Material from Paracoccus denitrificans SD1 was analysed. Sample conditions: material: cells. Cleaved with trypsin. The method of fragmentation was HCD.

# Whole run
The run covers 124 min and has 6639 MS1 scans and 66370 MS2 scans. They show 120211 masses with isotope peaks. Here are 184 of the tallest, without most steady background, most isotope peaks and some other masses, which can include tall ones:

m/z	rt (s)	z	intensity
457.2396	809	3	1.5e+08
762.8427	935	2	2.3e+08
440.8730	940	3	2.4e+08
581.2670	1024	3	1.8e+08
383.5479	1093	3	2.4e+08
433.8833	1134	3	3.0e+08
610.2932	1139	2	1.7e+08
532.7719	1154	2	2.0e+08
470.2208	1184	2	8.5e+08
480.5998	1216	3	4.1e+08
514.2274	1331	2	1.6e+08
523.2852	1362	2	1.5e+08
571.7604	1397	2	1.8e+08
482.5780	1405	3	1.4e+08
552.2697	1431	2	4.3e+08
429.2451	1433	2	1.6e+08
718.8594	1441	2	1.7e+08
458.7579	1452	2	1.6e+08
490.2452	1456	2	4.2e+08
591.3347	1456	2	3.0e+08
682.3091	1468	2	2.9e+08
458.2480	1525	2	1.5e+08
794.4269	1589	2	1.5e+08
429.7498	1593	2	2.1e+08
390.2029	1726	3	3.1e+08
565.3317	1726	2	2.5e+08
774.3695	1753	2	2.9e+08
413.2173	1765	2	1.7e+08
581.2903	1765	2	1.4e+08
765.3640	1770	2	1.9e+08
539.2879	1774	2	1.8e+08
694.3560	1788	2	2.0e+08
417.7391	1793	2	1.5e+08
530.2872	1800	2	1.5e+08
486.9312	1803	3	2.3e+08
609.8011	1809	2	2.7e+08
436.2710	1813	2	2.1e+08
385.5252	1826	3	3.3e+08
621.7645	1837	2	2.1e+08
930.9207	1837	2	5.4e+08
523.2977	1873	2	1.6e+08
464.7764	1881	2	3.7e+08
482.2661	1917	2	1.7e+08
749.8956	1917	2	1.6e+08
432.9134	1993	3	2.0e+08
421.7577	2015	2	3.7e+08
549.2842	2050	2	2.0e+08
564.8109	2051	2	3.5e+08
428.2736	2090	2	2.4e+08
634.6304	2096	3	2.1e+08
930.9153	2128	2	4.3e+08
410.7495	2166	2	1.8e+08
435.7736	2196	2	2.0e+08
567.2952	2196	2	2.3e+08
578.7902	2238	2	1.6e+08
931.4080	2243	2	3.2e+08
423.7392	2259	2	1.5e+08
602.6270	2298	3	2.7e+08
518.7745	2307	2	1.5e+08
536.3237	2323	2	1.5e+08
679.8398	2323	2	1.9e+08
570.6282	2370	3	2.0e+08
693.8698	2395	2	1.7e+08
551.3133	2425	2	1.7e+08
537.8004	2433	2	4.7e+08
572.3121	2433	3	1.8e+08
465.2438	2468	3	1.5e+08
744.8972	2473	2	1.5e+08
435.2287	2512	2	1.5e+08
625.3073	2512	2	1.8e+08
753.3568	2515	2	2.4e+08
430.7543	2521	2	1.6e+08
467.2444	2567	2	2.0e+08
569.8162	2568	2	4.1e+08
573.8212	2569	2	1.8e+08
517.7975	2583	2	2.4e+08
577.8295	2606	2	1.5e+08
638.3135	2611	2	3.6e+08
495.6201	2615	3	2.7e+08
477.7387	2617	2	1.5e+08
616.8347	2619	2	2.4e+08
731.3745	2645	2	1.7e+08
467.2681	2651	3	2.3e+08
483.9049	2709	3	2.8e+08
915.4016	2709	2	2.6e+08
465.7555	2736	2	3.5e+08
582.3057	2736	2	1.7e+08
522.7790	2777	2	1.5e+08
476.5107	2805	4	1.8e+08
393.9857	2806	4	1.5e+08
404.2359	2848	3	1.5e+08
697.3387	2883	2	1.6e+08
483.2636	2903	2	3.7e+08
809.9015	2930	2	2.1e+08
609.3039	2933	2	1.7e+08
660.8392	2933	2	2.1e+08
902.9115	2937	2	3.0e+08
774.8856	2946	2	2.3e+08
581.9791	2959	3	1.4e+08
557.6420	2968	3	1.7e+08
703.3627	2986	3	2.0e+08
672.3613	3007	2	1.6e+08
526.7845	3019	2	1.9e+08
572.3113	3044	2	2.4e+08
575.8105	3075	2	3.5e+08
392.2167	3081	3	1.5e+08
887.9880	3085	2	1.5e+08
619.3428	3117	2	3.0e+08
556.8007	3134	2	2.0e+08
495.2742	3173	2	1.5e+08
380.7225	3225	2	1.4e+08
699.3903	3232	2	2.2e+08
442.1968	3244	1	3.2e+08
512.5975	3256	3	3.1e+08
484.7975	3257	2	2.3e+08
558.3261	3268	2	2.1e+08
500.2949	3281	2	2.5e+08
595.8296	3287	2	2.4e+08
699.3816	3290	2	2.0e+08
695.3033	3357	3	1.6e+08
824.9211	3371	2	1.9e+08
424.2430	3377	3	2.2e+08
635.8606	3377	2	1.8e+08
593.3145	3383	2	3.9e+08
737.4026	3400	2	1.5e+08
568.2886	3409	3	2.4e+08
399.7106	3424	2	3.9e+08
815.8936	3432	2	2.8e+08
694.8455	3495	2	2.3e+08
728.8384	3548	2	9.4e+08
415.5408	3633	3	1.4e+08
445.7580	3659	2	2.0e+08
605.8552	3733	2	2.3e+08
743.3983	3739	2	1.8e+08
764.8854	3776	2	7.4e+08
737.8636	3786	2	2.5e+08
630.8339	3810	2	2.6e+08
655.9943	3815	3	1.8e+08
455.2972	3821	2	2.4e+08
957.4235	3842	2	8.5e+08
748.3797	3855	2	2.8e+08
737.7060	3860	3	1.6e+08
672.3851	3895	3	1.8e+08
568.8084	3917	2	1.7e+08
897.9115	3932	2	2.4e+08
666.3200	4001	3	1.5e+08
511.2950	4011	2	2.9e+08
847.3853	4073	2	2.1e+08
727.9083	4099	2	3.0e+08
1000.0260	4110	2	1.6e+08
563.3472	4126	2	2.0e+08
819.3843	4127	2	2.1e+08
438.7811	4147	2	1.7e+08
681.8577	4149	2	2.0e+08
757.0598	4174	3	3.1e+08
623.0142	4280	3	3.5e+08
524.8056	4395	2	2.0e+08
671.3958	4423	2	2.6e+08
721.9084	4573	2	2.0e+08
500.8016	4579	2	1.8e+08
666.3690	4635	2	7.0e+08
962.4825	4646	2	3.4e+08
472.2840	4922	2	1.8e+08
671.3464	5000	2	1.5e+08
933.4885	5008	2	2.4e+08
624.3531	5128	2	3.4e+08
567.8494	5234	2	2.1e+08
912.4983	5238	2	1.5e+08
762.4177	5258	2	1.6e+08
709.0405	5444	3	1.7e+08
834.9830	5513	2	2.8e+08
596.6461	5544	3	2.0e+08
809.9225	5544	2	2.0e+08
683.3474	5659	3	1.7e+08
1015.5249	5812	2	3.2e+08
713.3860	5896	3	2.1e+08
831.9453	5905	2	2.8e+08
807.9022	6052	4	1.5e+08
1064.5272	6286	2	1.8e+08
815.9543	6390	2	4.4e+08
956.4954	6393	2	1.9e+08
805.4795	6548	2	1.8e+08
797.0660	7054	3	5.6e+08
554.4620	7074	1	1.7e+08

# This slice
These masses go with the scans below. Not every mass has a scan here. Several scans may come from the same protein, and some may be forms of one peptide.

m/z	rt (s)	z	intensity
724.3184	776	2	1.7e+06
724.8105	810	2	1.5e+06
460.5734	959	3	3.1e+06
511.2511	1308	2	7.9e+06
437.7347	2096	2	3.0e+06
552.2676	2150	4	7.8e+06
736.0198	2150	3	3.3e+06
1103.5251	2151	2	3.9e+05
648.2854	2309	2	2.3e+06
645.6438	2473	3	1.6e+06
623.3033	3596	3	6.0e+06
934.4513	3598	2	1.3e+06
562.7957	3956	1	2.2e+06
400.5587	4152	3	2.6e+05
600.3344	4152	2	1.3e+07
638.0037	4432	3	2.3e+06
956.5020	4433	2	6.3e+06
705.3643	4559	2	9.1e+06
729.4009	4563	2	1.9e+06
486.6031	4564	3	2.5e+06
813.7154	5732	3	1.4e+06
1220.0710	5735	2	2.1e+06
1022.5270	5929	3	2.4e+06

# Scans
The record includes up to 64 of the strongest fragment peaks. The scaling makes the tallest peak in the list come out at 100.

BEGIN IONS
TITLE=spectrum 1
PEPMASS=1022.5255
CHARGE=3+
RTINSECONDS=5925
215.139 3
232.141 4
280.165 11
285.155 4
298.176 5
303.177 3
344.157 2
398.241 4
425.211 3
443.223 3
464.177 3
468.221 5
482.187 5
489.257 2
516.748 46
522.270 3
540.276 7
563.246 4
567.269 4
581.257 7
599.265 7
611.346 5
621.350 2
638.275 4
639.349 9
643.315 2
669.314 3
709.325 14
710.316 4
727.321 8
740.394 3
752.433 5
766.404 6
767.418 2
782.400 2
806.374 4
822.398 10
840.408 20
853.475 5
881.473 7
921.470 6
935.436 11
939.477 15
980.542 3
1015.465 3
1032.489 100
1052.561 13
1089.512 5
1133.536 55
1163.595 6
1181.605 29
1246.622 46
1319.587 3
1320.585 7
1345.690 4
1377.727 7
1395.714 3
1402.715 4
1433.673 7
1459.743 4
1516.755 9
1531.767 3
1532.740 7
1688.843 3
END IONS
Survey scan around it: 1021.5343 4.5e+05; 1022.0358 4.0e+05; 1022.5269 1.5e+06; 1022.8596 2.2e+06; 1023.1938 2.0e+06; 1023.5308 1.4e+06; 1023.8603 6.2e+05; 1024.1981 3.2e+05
Rank 1: EGPDTVGAIVLEPVTAGGGVITPPEGYWQR, very strong
Matched peaks:
int. IT: 215.139
int. PVT-H2O: 280.165
int. PVT: 298.176
y2: 303.177
y7++: 468.221
b5-H2O: 482.187
y3: 489.257
y8++: 516.748
y9++: 567.269
b6-H2O: 581.257
b6: 599.265
b7-H2O: 638.275
b8: 727.321
b9-H2O: 822.398
b9: 840.408
b10-H2O: 921.470
y7: 935.436
b10: 939.477
y8-NH3: 1015.465
y8: 1032.489
b11: 1052.561
y9: 1133.536
b12-H2O: 1163.595
b12: 1181.605
y10: 1246.622
y11: 1345.690
b14: 1377.727
y12: 1402.715
y13: 1459.743
y14: 1516.755
y16: 1688.843

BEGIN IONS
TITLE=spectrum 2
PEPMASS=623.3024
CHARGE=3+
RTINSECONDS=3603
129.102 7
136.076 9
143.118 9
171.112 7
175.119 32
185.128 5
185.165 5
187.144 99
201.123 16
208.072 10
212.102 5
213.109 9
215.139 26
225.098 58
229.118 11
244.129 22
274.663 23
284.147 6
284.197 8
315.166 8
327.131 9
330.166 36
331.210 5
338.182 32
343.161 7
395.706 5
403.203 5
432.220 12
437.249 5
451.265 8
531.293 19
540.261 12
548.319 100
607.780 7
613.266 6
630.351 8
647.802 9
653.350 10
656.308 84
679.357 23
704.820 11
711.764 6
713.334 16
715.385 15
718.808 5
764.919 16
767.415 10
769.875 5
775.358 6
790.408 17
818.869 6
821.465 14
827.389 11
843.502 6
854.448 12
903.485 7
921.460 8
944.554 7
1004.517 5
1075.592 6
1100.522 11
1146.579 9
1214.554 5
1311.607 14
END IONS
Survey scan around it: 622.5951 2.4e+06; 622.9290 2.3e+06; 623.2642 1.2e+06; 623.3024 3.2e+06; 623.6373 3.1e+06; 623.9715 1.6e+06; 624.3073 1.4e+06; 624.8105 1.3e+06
Rank 1: TLDLNPNDMSHVVAADR, very strong
Matched peaks:
y1: 175.119
a2: 187.144
int. LD-CO: 201.123
int. NP: 212.102
b2: 215.139
int. SH: 225.098
int. LD: 229.118
int. PND: 327.131
b3: 330.166
int. DLN: 343.161
y4: 432.220
y5: 531.293
b5-NH3: 540.261
y11++: 607.780
y6: 630.351
y12-NH3++: 647.802
y12++: 656.308
y13-NH3++: 704.820
y13++: 713.334
y7: 767.415
y14++: 769.875
y15-NH3++: 818.869
y15++: 827.389
y8: 854.448
y10: 1100.522
y11: 1214.554
y12: 1311.607
Probable second peptide in the scan: AVMTSGNLAILR/2 at m/z 623.35, with b2 171.112, b4 403.203, y8 843.502, y9 944.554, y10 1075.592

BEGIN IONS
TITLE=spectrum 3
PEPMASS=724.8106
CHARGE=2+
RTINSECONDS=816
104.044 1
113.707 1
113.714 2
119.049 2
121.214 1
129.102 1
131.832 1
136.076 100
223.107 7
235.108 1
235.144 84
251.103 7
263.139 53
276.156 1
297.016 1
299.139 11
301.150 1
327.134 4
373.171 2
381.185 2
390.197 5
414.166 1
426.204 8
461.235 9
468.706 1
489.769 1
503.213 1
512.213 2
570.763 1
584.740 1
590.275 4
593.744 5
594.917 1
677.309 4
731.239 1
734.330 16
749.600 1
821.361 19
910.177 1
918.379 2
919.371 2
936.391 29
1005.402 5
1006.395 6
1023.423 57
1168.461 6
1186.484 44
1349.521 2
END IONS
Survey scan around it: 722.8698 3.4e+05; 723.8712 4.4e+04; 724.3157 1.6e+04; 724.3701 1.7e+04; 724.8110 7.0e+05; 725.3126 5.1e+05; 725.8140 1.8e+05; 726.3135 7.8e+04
Rank 1: VYYSN[Deamidated]SGSEANEK, very strong
Matched peaks:
y1-H2O: 129.102
imm(Y): 136.076
int. YS-CO: 223.107
a2: 235.144
int. YS: 251.103
b2: 263.139
y2: 276.156
int. YY-CO: 299.139
int. YY: 327.134
y3-NH3: 373.171
y3: 390.197
int. YYS: 414.166
b3: 426.204
y4: 461.235
y10-H2O++: 503.213
y10++: 512.213
y11-H2O++: 584.740
y5: 590.275
y11++: 593.744
y6: 677.309
y7: 734.330
y8: 821.361
y9-H2O: 918.379
y9-NH3: 919.371
y9: 936.391
y10-H2O: 1005.402
y10-NH3: 1006.395
y10: 1023.423
y11-H2O: 1168.461
y11: 1186.484

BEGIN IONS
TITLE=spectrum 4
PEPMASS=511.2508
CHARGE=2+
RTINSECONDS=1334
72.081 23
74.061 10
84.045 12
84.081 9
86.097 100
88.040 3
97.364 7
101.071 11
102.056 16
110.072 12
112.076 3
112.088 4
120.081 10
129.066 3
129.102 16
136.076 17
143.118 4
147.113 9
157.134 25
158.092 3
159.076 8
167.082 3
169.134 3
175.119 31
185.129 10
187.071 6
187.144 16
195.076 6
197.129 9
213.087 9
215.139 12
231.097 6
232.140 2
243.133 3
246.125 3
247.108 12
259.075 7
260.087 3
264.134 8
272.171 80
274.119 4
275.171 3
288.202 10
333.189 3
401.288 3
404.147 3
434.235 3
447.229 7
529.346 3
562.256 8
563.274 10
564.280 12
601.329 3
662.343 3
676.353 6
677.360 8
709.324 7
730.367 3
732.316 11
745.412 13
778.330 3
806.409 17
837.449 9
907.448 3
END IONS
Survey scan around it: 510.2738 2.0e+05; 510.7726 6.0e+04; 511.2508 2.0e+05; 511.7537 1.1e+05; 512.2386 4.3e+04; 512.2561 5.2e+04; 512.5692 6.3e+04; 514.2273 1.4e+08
Rank 1: QYETIDPR, very strong
Matched peaks:
imm(T): 74.061
imm(E-H2O): 84.045
imm(L/I): 86.097
imm(D): 88.040
a1: 101.071
imm(E): 102.056
imm(R-NH3): 112.088
imm(Y): 136.076
y1-NH3: 158.092
y1: 175.119
int. TI-CO: 187.144
int. TI-H2O: 197.129
int. DP: 213.087
int. TI: 215.139
int. ET: 231.097
a2: 264.134
y2: 272.171
b2-H2O: 274.119
b3-NH3: 404.147
y5: 601.329
y6: 730.367
b6-H2O: 732.316

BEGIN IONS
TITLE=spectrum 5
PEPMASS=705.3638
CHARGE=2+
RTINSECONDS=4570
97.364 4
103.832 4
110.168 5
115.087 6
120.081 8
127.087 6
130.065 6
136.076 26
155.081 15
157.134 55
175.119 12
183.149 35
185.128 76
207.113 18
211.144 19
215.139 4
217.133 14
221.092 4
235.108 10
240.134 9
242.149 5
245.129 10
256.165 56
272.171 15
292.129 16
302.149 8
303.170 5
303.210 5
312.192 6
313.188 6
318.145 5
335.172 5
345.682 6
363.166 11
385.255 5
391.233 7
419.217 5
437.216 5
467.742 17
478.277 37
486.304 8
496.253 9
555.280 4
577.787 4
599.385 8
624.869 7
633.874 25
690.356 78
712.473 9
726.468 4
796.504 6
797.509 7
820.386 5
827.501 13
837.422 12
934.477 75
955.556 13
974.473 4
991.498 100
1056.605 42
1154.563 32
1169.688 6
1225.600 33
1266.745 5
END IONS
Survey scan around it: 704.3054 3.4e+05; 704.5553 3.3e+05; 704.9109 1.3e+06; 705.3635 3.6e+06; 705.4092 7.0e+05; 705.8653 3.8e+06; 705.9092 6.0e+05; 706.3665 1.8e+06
Rank 1: AIAYGPFPDGFVR, very strong
Matched peaks:
imm(F): 120.081
int. GP-CO: 127.087
imm(Y): 136.076
int. GP: 155.081
a2: 157.134
y1: 175.119
b2: 185.128
int. AY-CO: 207.113
int. PF-CO: 217.133
int. YG: 221.092
int. AY: 235.108
int. PF: 245.129
b3: 256.165
int. AYG: 292.129
int. GPF: 302.149
int. YGP: 318.145
y6++: 345.682
y7++: 419.217
y8++: 467.742
y4: 478.277
y9++: 496.253
y10++: 577.787
y6: 690.356
y7: 837.422
y8: 934.477
y9-NH3: 974.473
y9: 991.498
y10: 1154.563
y11: 1225.600

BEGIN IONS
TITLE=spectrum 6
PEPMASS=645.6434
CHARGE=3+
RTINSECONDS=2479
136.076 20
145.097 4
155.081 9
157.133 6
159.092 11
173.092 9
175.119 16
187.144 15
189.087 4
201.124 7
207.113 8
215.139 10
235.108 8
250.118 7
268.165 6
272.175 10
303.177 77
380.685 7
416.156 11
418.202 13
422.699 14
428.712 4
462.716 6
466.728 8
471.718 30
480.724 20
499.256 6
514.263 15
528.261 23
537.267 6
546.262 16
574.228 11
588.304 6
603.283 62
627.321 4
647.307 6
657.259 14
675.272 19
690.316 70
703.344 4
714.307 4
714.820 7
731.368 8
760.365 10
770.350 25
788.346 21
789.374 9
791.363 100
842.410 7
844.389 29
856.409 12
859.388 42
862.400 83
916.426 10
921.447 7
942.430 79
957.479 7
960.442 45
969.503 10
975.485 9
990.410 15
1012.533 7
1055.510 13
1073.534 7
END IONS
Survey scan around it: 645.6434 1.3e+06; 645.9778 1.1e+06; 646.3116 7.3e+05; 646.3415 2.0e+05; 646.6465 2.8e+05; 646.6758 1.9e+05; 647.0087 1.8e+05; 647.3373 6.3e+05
Rank 1: DYHGTTIATLATSGQDQR, very strong
Matched peaks:
imm(Y): 136.076
int. AT-CO: 145.097
int. AT-H2O: 155.081
int. AT: 173.092
y1: 175.119
int. TI-CO: 187.144
int. TS: 189.087
int. TI: 215.139
y2: 303.177
b3: 416.156
y3: 418.202
y8-H2O++: 422.699
b9-H2O++: 471.718
b9++: 480.724
b10++: 537.267
y4: 546.262
b5: 574.228
y5: 603.283
b6-H2O: 657.259
b6: 675.272
y6: 690.316
b7-H2O: 770.350
y7: 791.363
y8-H2O: 844.389
b8: 859.388
y8: 862.400
b9-H2O: 942.430
y9-H2O: 957.479
b9: 960.442
y9: 975.485
b10-H2O: 1055.510
b10: 1073.534

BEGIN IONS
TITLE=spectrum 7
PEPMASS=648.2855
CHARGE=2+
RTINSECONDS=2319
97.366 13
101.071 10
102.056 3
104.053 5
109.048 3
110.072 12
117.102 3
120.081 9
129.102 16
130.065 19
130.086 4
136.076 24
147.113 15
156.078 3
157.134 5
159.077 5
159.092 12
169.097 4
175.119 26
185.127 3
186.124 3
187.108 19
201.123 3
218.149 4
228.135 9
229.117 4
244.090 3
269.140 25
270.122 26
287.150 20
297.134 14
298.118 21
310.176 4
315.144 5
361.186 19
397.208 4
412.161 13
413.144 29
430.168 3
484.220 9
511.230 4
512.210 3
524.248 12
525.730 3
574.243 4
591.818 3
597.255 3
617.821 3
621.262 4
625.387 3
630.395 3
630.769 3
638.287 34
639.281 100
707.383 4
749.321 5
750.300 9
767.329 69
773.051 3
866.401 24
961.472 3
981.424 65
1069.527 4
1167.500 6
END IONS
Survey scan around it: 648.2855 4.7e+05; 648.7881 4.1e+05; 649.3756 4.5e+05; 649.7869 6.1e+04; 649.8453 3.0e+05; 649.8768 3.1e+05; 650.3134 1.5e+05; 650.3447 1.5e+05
Rank 1: QWDVENYGER, very strong
Matched peaks:
a1: 101.071
imm(E): 102.056
imm(Y): 136.076
imm(W): 159.092
y1: 175.119
int. VE-CO: 201.123
int. VE: 229.117
int. EN: 244.090
a2: 287.150
b2-H2O: 297.134
b2-NH3: 298.118
b2: 315.144
y3: 361.186
b3-H2O: 412.161
b3-NH3: 413.144
b3: 430.168
b4-H2O: 511.230
b4-NH3: 512.210
y4: 524.248
y5-NH3: 621.262
y5: 638.287
parent-H2O++: 639.281
y6-H2O: 749.321
y6-NH3: 750.300
y6: 767.329
y7: 866.401
y8: 981.424
y9: 1167.500

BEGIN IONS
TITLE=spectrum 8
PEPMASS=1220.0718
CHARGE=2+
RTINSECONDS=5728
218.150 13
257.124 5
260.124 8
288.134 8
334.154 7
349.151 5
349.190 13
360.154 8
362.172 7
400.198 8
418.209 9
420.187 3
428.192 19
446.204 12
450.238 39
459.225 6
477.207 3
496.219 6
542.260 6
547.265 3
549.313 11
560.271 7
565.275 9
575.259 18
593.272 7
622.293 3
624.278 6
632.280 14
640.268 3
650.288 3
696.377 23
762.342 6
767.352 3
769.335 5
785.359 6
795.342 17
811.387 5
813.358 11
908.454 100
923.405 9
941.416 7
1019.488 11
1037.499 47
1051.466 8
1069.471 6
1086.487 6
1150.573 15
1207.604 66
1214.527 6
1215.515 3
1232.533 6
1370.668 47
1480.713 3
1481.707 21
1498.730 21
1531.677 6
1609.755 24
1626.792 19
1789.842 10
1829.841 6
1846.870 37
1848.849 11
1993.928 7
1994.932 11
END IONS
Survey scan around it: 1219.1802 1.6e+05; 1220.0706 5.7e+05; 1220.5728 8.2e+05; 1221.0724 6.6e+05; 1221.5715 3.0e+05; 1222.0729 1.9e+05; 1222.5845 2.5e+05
Rank 1: TGTWFGYQQYGIEPDFVTMAK, very strong
Matched peaks:
y2: 218.150
int. QQ: 257.124
b3: 260.124
int. TW: 288.134
int. WF: 334.154
int. GYQ: 349.151
y3: 349.190
int. PDF: 360.154
int. DFV: 362.172
a4: 418.209
int. YQQ: 420.187
b4-H2O: 428.192
b4: 446.204
y4: 450.238
int. PDFV: 459.225
int. GYQQ: 477.207
int. FGYQ: 496.219
y5: 549.313
int. PDFVT: 560.271
a5: 565.275
b5-H2O: 575.259
b5: 593.272
b6-H2O: 632.280
b6: 650.288
y6: 696.377
a7: 785.359
b7-H2O: 795.342
b7: 813.358
y8: 908.454
b8-H2O: 923.405
b8: 941.416
y9-H2O: 1019.488
y9: 1037.499
b9-H2O: 1051.466
b9: 1069.471
y10: 1150.573
y11: 1207.604
b10-H2O: 1214.527
b10-NH3: 1215.515
b10: 1232.533
y12: 1370.668
y13-H2O: 1480.713
y13-NH3: 1481.707
y13: 1498.730
b13: 1531.677
y14-NH3: 1609.755
y14: 1626.792
y15: 1789.842
y16-NH3: 1829.841
y16: 1846.870
y17: 1993.928
y17 isotope: 1994.932

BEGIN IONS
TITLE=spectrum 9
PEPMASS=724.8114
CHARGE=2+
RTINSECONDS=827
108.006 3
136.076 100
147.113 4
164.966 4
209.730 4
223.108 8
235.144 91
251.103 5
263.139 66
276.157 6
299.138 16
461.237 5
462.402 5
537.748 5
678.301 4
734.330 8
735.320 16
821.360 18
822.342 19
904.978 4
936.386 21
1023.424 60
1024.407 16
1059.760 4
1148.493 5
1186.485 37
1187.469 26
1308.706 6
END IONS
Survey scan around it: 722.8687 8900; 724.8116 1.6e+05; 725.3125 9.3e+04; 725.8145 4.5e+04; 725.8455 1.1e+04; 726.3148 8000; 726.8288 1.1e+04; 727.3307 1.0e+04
Same precursor as scan 3 and at about the same time. Recurring here: scan 3's b2, y2, y4, y7, y8, y9, y10 and y11.
Rank 1: VYYSN[Deamidated]SGSEANEK, moderate / VYYSNSGSEAN[Deamidated]EK, very weak
Matched peaks for the leading candidate:
imm(Y): 136.076
y1: 147.113
int. YS-CO: 223.108
a2: 235.144
int. YS: 251.103
b2: 263.139
y2: 276.157
y4: 461.237
y7: 734.330
y8: 821.360
y9: 936.386
y10: 1023.424
y11: 1186.485

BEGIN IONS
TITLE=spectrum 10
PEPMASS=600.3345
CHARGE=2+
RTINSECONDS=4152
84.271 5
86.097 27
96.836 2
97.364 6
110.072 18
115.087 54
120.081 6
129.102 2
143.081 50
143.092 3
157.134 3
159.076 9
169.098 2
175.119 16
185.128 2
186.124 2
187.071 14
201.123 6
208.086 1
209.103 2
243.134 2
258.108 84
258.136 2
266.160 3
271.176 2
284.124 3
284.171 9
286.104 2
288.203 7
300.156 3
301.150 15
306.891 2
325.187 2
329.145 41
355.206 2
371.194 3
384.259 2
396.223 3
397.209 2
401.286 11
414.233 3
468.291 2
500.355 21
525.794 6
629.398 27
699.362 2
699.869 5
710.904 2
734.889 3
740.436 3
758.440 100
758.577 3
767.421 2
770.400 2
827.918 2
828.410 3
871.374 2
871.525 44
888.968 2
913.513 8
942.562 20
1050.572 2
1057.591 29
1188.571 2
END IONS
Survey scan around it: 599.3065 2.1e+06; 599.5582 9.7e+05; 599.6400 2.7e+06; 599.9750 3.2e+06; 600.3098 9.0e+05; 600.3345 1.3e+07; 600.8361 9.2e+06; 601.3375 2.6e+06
Rank 1: AADAIEEVILR, very strong
Matched peaks:
imm(L/I): 86.097
a2: 115.087
b2: 143.081
int. AI-CO: 157.134
int. AD-CO: 159.076
y1: 175.119
int. AI: 185.128
int. AD: 187.071
int. IE: 243.134
b3: 258.108
y2-NH3: 271.176
y2: 288.203
int. DAI: 300.156
a4: 301.150
b4: 329.145
int. ADAI: 371.194
y3-NH3: 384.259
y3: 401.286
y4: 500.355
y5: 629.398
y6-H2O: 740.436
y6: 758.440
y7: 871.525
y8: 942.562
y9: 1057.591

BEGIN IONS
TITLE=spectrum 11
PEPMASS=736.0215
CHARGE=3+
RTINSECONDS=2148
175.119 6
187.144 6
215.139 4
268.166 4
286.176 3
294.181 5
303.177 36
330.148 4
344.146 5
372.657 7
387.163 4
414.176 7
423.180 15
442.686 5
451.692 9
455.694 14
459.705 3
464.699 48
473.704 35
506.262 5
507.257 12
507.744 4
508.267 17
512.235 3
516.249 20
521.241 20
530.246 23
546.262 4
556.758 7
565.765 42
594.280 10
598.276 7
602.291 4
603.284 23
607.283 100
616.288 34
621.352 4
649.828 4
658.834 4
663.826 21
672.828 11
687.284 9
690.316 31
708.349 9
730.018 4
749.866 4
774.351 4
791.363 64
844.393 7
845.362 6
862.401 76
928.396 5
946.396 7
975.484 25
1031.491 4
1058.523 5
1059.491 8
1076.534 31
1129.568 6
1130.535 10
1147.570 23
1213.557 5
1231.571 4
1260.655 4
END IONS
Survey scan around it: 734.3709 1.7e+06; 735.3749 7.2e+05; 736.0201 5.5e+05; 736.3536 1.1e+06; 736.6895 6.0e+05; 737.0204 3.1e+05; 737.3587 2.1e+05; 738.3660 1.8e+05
Relative to scan 6, this peptide measures about 271.13 Da heavier. Shared peaks include scan 6's y1, y2, y4, y5, y6, y7, y8 and y9. Shifted by that mass, divided by the ion's charge: that scan's b3 to 687.284 (b5 here), b6 to 946.396 (b8 here), b9 to 1231.571 (b11 here), b9++ to 616.288 (b11++ here), b10++ to 672.828 (b12++ here).
Rank 1: DRDYHGTTIATLATSGQDQR, very strong
Matched peaks:
y1: 175.119
int. TI-CO: 187.144
int. TI: 215.139
int. TIA-H2O: 268.166
int. TIA: 286.176
y2: 303.177
b5++: 344.146
b6++: 372.657
b3: 387.163
b7-H2O++: 414.176
b7++: 423.180
b8-H2O++: 464.699
b8++: 473.704
b9-H2O++: 521.241
b9++: 530.246
y4: 546.262
b10-H2O++: 556.758
b10++: 565.765
y5: 603.284
b11-H2O++: 607.283
b11++: 616.288
b12-H2O++: 663.826
b12++: 672.828
b5: 687.284
y6: 690.316
b13++: 708.349
parent-H2O+++: 730.018
b14-H2O++: 749.866
y7: 791.363
y8-H2O: 844.393
y8: 862.401
b8-H2O: 928.396
b8: 946.396
y9: 975.484
a9: 1031.491
y10-H2O: 1058.523
b9: 1059.491
y10: 1076.534
y11-H2O: 1129.568
y11: 1147.570
b11-H2O: 1213.557
b11: 1231.571
y12: 1260.655

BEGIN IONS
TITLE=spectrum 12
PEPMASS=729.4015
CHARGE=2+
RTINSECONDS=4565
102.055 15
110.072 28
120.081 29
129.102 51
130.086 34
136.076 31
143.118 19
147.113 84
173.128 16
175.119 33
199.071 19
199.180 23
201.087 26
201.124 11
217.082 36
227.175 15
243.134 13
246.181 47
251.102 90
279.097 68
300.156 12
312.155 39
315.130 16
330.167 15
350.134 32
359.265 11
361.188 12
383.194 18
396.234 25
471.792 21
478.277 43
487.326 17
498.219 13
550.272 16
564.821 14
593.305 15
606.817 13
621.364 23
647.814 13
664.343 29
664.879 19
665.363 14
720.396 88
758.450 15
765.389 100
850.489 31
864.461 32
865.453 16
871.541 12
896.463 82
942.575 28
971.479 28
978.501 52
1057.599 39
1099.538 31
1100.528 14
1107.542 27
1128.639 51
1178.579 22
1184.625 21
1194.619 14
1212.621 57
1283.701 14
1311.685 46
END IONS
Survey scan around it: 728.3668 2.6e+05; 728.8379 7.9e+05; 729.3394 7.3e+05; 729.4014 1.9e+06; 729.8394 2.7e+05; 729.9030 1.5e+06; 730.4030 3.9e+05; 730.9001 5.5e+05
Rank 1: ESIADAIRDQLVK, very strong
Matched peaks:
a1: 102.055
y1-H2O: 129.102
y1-NH3: 130.086
y1: 147.113
int. SI-CO: 173.128
b2-H2O: 199.071
int. SI: 201.124
b2: 217.082
y2: 246.181
int. IAD: 300.156
b3-H2O: 312.155
b3: 330.167
y3: 359.265
b4-H2O: 383.194
y8++: 471.792
y4: 487.326
b5-H2O: 498.219
b10++: 550.272
y10++: 564.821
b11++: 606.817
y11++: 621.364
y12++: 664.879
parent-H2O++: 720.396
y6: 758.450
y7: 871.541
y8: 942.575
b9: 971.479
y9: 1057.599
b10: 1099.538
y10: 1128.639
a11: 1184.625
b11-H2O: 1194.619
b11: 1212.621
a12: 1283.701
b12: 1311.685

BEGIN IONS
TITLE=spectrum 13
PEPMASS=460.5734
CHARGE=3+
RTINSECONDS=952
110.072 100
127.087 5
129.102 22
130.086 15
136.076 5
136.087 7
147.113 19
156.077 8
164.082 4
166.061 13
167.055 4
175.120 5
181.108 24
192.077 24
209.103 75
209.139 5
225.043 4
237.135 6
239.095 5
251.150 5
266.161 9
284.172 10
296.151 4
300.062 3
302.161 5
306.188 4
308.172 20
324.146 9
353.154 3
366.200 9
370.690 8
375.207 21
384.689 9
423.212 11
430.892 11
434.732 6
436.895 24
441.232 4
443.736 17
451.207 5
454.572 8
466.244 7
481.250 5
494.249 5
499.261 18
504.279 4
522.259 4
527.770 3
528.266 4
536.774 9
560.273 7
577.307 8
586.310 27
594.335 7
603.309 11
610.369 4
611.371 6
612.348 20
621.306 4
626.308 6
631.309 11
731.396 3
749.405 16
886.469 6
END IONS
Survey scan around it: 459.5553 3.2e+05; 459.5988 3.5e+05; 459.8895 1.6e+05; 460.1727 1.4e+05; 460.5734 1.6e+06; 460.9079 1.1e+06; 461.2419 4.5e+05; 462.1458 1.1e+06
Rank 1: AHVWHHLSQHK, very strong
Matched peaks:
imm(H): 110.072
y1-H2O: 129.102
y1-NH3: 130.086
y1: 147.113
a2: 181.108
b2: 209.103
int. HV-CO: 209.139
int. HV: 237.135
int. HL: 251.150
y2-H2O: 266.161
y2: 284.172
int. WH-CO: 296.151
b3: 308.172
int. WH: 324.146
int. SQH: 353.154
y6-H2O++: 366.200
y6++: 375.207
b6++: 384.689
int. HVW: 423.212
y7-H2O++: 434.732
y10+++: 436.895
b7++: 441.232
y7++: 443.736
parent-H2O+++: 454.572
int. HLSQ: 466.244
y4-H2O: 481.250
b4: 494.249
y4: 499.261
y8-H2O++: 527.770
y8-NH3++: 528.266
y8++: 536.774
int. HVWH: 560.273
y9-H2O++: 577.307
y9++: 586.310
y5-H2O: 594.335
y5: 612.348
b5: 631.309
y6-H2O: 731.396
y6: 749.405
y7: 886.469

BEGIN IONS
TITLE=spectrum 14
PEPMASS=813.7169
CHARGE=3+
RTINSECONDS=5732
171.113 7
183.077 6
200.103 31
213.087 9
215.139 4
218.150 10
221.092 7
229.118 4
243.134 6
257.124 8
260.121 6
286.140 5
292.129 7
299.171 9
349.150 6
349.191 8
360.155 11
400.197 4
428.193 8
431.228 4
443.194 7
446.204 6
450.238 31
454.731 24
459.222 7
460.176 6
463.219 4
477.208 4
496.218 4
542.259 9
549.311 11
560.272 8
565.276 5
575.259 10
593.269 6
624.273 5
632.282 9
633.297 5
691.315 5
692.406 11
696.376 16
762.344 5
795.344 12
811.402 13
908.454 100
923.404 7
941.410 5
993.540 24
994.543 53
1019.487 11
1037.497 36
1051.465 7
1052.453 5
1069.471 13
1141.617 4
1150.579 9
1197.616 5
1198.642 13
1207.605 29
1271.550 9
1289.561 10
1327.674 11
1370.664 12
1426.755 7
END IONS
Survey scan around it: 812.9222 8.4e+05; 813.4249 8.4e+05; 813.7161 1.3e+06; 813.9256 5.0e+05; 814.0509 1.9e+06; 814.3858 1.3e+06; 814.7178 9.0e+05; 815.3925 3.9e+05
Same neutral mass as scan 8, at another charge and at about the same time. The peaks in common include that scan's y4, y5, y6, y8, y9, y10, y11 and y12.
Rank 1: TGTWFGYQQYGIEPDFVTMAK, very strong
Matched peaks:
int. GI: 171.113
int. PD: 213.087
int. IE-CO: 215.139
y2: 218.150
int. GY: 221.092
int. IE: 243.134
int. QQ: 257.124
b3: 260.121
int. YQ: 292.129
int. GYQ: 349.150
y3: 349.191
int. PDF: 360.155
b4-H2O: 428.193
b4: 446.204
y4: 450.238
y8++: 454.731
int. PDFV: 459.222
int. YGIE: 463.219
int. GYQQ: 477.208
int. FGYQ: 496.218
y5: 549.311
int. PDFVT: 560.272
a5: 565.276
b5-H2O: 575.259
b5: 593.269
b6-H2O: 632.282
int. PDFVTM: 691.315
y6: 696.376
b7-H2O: 795.344
y7: 811.402
y8: 908.454
b8-H2O: 923.404
b8: 941.410
y9-H2O: 1019.487
y9: 1037.497
b9-H2O: 1051.465
b9-NH3: 1052.453
b9: 1069.471
y10: 1150.579
y11: 1207.605
b11-H2O: 1271.550
b11: 1289.561
y12: 1370.664

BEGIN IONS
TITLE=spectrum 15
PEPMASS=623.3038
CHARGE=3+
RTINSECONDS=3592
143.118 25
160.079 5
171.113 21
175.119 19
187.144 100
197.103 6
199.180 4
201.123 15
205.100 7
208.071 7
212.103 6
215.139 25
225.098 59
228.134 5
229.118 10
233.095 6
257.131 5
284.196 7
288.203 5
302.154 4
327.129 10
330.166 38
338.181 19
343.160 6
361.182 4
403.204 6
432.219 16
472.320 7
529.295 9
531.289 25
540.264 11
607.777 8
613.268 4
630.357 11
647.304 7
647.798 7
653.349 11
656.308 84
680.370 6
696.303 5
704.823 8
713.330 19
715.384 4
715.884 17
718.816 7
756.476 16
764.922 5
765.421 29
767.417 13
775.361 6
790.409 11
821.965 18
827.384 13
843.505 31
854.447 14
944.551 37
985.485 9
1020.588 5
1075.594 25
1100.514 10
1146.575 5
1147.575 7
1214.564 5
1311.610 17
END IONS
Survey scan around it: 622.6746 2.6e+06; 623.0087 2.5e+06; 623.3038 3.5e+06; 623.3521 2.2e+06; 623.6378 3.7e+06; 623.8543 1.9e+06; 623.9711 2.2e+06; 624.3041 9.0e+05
The same precursor as scan 2 and at about the same time. Recurring here: that scan's y8, y10, y11, y11++, y12, y12++, y13++ and y15++.
Rank 1: TLDLNPNDMSHVVAADR, very strong
Matched peaks:
y1: 175.119
a2: 187.144
int. SH-CO: 197.103
int. LD-CO: 201.123
int. NP: 212.103
b2: 215.139
int. SH: 225.098
int. LN: 228.134
int. LD: 229.118
int. PND: 327.129
b3: 330.166
int. DLN: 343.160
y3: 361.182
y4: 432.219
y5: 531.289
b5-NH3: 540.264
y11++: 607.777
y6: 630.357
y12-H2O++: 647.304
y12-NH3++: 647.798
y12++: 656.308
y13-NH3++: 704.823
y13++: 713.330
y7: 767.417
y15++: 827.384
y8: 854.447
y9: 985.485
y10: 1100.514
y11: 1214.564
y12: 1311.610
Probable second peptide in the scan: AVMTSGNLAILR/2 at m/z 623.35, with b2 171.113, y2 288.203, b3 302.154, b4 403.204, y4 472.320, y7 756.476, y8 843.505, y9 944.551, y10 1075.594

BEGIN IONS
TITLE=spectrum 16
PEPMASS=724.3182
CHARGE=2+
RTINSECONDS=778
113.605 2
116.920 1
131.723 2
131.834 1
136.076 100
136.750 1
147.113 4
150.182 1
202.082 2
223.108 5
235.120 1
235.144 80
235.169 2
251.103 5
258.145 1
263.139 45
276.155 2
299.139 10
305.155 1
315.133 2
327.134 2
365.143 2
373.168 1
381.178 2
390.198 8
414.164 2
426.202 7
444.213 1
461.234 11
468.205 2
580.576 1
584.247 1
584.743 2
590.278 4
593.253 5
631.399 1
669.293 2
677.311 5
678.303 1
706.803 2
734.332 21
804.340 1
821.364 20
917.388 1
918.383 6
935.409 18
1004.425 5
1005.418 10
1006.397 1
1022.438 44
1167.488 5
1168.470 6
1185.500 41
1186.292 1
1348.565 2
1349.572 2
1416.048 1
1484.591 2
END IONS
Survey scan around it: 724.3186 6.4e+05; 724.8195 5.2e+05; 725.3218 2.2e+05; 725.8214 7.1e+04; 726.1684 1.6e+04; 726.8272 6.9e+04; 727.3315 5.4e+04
Relative to scan 3, the neutral mass is about 0.98 Da lighter. Shared peaks include scan 3's b3, y2, y3, y4, y5, y6, y7 and y8. Moved by the same mass, divided by the ion's charge: scan 3's y9 to 935.409, y10 to 1022.438, y11 to 1185.500, y11++ to 593.253.
Rank 1: VYYSNSGSEANEK, very strong
Matched peaks:
imm(Y): 136.076
y1: 147.113
int. SN: 202.082
int. YS-CO: 223.108
a2: 235.144
int. YS: 251.103
y2-H2O: 258.145
b2: 263.139
y2: 276.155
int. YY-CO: 299.139
int. YY: 327.134
int. YSN: 365.143
y3-NH3: 373.168
y3: 390.198
int. YYS: 414.164
b3: 426.202
y4-NH3: 444.213
y4: 461.234
y9++: 468.205
y11-H2O++: 584.247
y11-NH3++: 584.743
y5: 590.278
y11++: 593.253
y6: 677.311
y7: 734.332
y8-NH3: 804.340
y8: 821.364
y9-H2O: 917.388
y9-NH3: 918.383
y9: 935.409
y10-H2O: 1004.425
y10-NH3: 1005.418
y10: 1022.438
y11-H2O: 1167.488
y11-NH3: 1168.470
y11: 1185.500
y12: 1348.565
y12 isotope: 1349.572

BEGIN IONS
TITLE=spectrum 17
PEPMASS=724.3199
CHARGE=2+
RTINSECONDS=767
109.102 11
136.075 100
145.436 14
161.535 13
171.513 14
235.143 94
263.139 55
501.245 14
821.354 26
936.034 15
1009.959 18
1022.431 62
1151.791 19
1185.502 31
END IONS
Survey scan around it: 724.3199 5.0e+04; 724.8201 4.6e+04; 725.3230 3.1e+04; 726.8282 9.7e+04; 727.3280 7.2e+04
The same precursor as scan 16 and at about the same time. Shared peaks include scan 16's b2, y8, y10 and y11.
Rank 1: VYYSNSGSEANEK, strong
Matched peaks:
imm(Y): 136.075
a2: 235.143
b2: 263.139
y8: 821.354
y10: 1022.431
y11: 1185.502

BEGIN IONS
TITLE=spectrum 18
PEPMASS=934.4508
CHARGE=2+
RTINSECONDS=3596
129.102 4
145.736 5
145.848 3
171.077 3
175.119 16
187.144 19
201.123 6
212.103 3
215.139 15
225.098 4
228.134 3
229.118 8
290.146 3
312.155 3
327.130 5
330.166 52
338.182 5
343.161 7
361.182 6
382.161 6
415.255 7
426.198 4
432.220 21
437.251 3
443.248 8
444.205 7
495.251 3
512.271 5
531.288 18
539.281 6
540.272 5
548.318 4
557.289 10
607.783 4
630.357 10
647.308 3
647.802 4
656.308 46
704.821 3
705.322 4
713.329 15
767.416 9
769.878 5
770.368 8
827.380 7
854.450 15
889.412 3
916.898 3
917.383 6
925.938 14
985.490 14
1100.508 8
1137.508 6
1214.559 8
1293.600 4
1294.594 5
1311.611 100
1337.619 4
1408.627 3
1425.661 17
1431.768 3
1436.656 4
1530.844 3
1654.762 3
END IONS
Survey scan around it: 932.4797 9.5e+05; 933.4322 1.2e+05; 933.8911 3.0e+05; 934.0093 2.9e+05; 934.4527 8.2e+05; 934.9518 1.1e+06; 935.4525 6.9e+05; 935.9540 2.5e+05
The same neutral mass as scan 2, in a different charge state and at about the same time. Recurring here: that scan's y10, y11, y11++, y12, y12++, y13++, y14++ and y15++.
Rank 1: TLDLNPNDMSHVVAADR, very strong
Matched peaks:
y1: 175.119
a2: 187.144
int. LD-CO: 201.123
int. NP: 212.103
b2: 215.139
int. SH: 225.098
int. LN: 228.134
int. LD: 229.118
y2: 290.146
b3-H2O: 312.155
int. PND: 327.130
b3: 330.166
int. DLN: 343.161
y3: 361.182
a4: 415.255
y4: 432.220
b4: 443.248
y5: 531.288
b5-H2O: 539.281
b5-NH3: 540.272
b5: 557.289
y11++: 607.783
y6: 630.357
y12-H2O++: 647.308
y12-NH3++: 647.802
y12++: 656.308
y13-NH3++: 704.821
y13-NH3++ isotope: 705.322
y13++: 713.329
y7: 767.416
y14++: 769.878
y15++: 827.380
y8: 854.450
parent-NH3++: 925.938
y9: 985.490
y10: 1100.508
y11: 1214.559
y12-H2O: 1293.600
y12-NH3: 1294.594
y12: 1311.611
b12: 1337.619
y13-NH3: 1408.627
y13: 1425.661

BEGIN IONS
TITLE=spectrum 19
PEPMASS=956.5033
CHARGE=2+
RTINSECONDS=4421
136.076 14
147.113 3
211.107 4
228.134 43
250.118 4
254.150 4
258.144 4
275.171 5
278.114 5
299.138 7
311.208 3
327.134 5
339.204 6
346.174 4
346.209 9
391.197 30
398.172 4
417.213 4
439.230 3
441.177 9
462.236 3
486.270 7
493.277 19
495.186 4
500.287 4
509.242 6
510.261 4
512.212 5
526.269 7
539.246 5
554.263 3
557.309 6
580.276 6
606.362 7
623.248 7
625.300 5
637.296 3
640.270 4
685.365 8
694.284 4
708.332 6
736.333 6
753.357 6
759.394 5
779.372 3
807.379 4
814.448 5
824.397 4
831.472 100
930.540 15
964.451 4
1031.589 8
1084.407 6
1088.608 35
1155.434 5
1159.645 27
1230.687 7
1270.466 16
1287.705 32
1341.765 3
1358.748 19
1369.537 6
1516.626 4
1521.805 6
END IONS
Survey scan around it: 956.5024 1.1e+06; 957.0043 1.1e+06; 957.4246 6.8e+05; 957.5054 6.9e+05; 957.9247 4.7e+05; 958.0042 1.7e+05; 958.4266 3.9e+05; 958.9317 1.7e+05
Rank 1: LNYYAGAAGTVPGAIFAQK, very strong
Matched peaks:
imm(Y): 136.076
y1: 147.113
b2-NH3: 211.107
b2: 228.134
int. NY-CO: 250.118
int. VPG: 254.150
y2-NH3: 258.144
y2: 275.171
int. NY: 278.114
int. YY-CO: 299.138
int. YY: 327.134
int. PGAI: 339.204
y3: 346.209
b3: 391.197
int. YYA: 398.172
int. NYY: 441.177
int. PGAIF: 486.270
y4: 493.277
int. NYYA: 512.212
a4: 526.269
b4: 554.263
int. PGAIFA: 557.309
y5: 606.362
b5: 625.300
b7-NH3: 736.333
b7: 753.357
y8-NH3: 814.448
b8: 824.397
y8: 831.472
y9: 930.540
b10-H2O: 964.451
y10: 1031.589
y11: 1088.608
y12: 1159.645
y13: 1230.687
y14: 1287.705
y15: 1358.748
y16: 1521.805

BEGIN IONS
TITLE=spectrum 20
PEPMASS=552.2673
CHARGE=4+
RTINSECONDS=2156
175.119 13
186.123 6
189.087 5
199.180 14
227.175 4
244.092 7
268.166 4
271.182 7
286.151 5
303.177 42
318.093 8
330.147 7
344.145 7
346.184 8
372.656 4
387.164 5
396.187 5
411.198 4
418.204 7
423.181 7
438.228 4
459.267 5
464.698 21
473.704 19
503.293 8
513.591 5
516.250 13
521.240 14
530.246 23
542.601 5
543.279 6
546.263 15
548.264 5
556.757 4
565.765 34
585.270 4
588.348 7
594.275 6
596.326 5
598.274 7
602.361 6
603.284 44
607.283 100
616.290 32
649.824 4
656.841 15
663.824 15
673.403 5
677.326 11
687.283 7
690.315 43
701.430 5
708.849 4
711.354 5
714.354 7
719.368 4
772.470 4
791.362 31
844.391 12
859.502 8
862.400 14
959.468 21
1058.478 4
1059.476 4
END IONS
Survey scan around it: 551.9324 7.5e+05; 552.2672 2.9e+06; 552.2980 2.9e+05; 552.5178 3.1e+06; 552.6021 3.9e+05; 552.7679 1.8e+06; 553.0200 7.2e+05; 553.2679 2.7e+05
Same neutral mass as scan 11, in a different charge state and at about the same time. Shared peaks include scan 11's b11++, y1, y2, y4, y5, y6, y7 and y8.
Rank 1: DRDYHGTTIATLATSGQDQR, very strong
Matched peaks:
y1: 175.119
int. TS: 189.087
int. QD: 244.092
y2-NH3: 286.151
y2: 303.177
b5++: 344.145
b6++: 372.656
b3: 387.164
y7++: 396.187
b11+++: 411.198
y3: 418.204
b7++: 423.181
b8-H2O++: 464.698
b8++: 473.704
b9-H2O++: 521.240
b9++: 530.246
y4: 546.263
b10-H2O++: 556.757
b10++: 565.765
y5-H2O: 585.270
y5: 603.284
b11-H2O++: 607.283
b11++: 616.290
b12-H2O++: 663.824
b5: 687.283
y6: 690.315
y7: 791.362
y8-H2O: 844.391
y8: 862.400
b9: 1059.476

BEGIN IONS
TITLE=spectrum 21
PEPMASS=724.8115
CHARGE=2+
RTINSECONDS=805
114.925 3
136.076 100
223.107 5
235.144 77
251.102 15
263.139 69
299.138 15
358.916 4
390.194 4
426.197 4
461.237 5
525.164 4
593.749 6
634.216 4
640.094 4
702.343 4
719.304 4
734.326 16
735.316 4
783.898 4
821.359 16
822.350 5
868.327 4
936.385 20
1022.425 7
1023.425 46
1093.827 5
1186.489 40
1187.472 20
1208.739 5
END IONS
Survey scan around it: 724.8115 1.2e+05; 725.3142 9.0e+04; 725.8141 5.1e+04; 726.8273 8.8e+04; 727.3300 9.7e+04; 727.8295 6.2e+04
Same precursor as scan 3 and at about the same time. Recurring here: that scan's y3, y4, y7, y8, y9, y10, y11 and y11++.
Rank 1: VYYSN[Deamidated]SGSEANEK, strong
Matched peaks:
imm(Y): 136.076
int. YS-CO: 223.107
a2: 235.144
int. YS: 251.102
b2: 263.139
y3: 390.194
b3: 426.197
y4: 461.237
y11++: 593.749
y7: 734.326
y8: 821.359
y9: 936.385
y10: 1023.425
y11: 1186.489

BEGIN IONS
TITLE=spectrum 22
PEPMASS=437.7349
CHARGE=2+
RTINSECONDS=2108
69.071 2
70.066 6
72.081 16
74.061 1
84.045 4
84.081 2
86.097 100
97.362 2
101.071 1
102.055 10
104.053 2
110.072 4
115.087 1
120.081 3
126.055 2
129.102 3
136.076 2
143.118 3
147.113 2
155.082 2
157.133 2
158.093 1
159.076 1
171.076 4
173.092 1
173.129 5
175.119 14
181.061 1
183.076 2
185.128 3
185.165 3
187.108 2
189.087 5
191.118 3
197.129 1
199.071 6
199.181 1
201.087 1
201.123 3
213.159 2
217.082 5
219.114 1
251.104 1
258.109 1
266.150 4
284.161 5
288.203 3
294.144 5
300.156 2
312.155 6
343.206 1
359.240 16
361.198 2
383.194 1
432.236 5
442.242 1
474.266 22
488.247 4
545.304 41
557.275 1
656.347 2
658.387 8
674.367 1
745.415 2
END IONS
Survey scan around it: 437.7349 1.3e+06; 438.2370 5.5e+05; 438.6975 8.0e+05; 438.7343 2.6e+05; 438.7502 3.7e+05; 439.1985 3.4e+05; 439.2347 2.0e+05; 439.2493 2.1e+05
Compared with scan 12, the neutral mass is about 583.33 Da lighter. Recurring here: scan 12's b2. Shifted by that mass: scan 12's y6 to 175.119 (y1 here), y7 to 288.203 (y2 here), y8 to 359.240 (y3 here), y9 to 474.266 (y4 here), y10 to 545.304 (y5 here).
Rank 1: ESIADAIR, very strong
Matched peaks:
imm(E-H2O): 84.045
imm(L/I): 86.097
a1: 102.055
int. IA-CO: 157.133
y1-NH3: 158.093
int. SI-CO: 173.129
y1: 175.119
int. IA: 185.128
a2: 189.087
b2-H2O: 199.071
int. SI: 201.123
b2: 217.082
int. ADA: 258.109
y2: 288.203
int. IAD: 300.156
b3-H2O: 312.155
y3: 359.240
b4-H2O: 383.194
y4: 474.266
y5: 545.304
y6: 658.387
y7: 745.415

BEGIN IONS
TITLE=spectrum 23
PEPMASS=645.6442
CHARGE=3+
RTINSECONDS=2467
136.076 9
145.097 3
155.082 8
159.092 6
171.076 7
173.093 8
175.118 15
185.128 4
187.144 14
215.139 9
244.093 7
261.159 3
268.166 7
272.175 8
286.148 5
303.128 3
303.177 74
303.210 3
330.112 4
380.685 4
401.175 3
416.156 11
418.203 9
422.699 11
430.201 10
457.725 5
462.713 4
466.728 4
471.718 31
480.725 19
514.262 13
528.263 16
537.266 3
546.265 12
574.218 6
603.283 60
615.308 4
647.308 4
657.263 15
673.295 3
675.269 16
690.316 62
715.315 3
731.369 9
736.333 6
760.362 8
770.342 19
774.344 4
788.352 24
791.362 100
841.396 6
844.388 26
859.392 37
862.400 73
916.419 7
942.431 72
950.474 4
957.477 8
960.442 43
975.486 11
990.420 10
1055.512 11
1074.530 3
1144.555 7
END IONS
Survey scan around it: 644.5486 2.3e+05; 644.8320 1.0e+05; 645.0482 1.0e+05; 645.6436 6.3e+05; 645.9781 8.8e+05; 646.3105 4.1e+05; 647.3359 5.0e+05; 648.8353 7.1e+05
The same precursor as scan 6 and at about the same time. Recurring here: scan 6's y2, y3, y4, y5, y6, y7, y8 and y9.
Rank 1: DYHGTTIATLATSGQDQR, very strong
Matched peaks:
imm(Y): 136.076
int. AT-CO: 145.097
int. AT-H2O: 155.082
int. AT: 173.093
y1: 175.118
int. IA: 185.128
int. TI-CO: 187.144
int. TI: 215.139
int. QD: 244.093
y2-NH3: 286.148
y2: 303.177
y3-NH3: 401.175
b3: 416.156
y3: 418.203
y8-H2O++: 422.699
b8++: 430.201
b9-H2O++: 471.718
b9++: 480.725
b10-H2O++: 528.263
b10++: 537.266
y4: 546.265
b5: 574.218
y5: 603.283
b6-H2O: 657.263
y6-NH3: 673.295
b6: 675.269
y6: 690.316
a7: 760.362
b7-H2O: 770.342
y7-NH3: 774.344
b7: 788.352
y7: 791.362
y8-H2O: 844.388
b8: 859.392
y8: 862.400
b9-H2O: 942.431
y9-H2O: 957.477
b9: 960.442
y9: 975.486
b10-H2O: 1055.512
b11: 1144.555

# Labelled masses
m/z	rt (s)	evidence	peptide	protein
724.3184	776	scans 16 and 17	VYYSNSGSEANEK	hpa/tpa
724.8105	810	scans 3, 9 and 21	VYYSN[Deamidated]SGSEANEK	hpa/tpa
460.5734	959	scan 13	AHVWHHLSQHK	hpa/tpa
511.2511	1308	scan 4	QYETIDPR	hpa/tpa
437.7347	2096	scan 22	ESIADAIR	hpa/tpa
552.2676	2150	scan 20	DRDYHGTTIATLATSGQDQR	hpa/tpa
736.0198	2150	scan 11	DRDYHGTTIATLATSGQDQR	hpa/tpa
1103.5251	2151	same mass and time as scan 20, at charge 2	DRDYHGTTIATLATSGQDQR	hpa/tpa
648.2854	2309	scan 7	QWDVENYGER	hpa/tpa
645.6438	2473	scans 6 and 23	DYHGTTIATLATSGQDQR	hpa/tpa
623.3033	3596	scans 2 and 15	TLDLNPNDMSHVVAADR	hpa/tpa
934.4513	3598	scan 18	TLDLNPNDMSHVVAADR	hpa/tpa
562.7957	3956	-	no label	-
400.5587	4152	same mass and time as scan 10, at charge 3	AADAIEEVILR	hpa/tpa
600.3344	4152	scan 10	AADAIEEVILR	hpa/tpa
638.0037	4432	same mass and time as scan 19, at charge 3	LNYYAGAAGTVPGAIFAQK	hpa/tpa
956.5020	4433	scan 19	LNYYAGAAGTVPGAIFAQK	hpa/tpa
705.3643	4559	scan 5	AIAYGPFPDGFVR	hpa/tpa
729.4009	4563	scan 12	ESIADAIRDQLVK	hpa/tpa
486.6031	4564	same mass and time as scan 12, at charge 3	ESIADAIRDQLVK	hpa/tpa
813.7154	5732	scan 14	TGTWFGYQQYGIEPDFVTMAK	hpa/tpa
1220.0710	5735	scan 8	TGTWFGYQQYGIEPDFVTMAK	hpa/tpa
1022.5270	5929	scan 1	EGPDTVGAIVLEPVTAGGGVITPPEGYWQR	hpa/tpa

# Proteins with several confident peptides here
- Scans 1, 2, 3, 4, 5, 6, 7, 8, 9, 10, 11, 12, 13, 14, 15, 16, 17, 18, 19, 20, 21, 22 and 23: 14 peptides of Hypotaurine/taurine--pyruvate aminotransferase (hpa/tpa, A1B9Z3). These scans cover residues 2-37, 73-104, 115-127, 151-183, 193-243 and 267-287 of its 459 residues.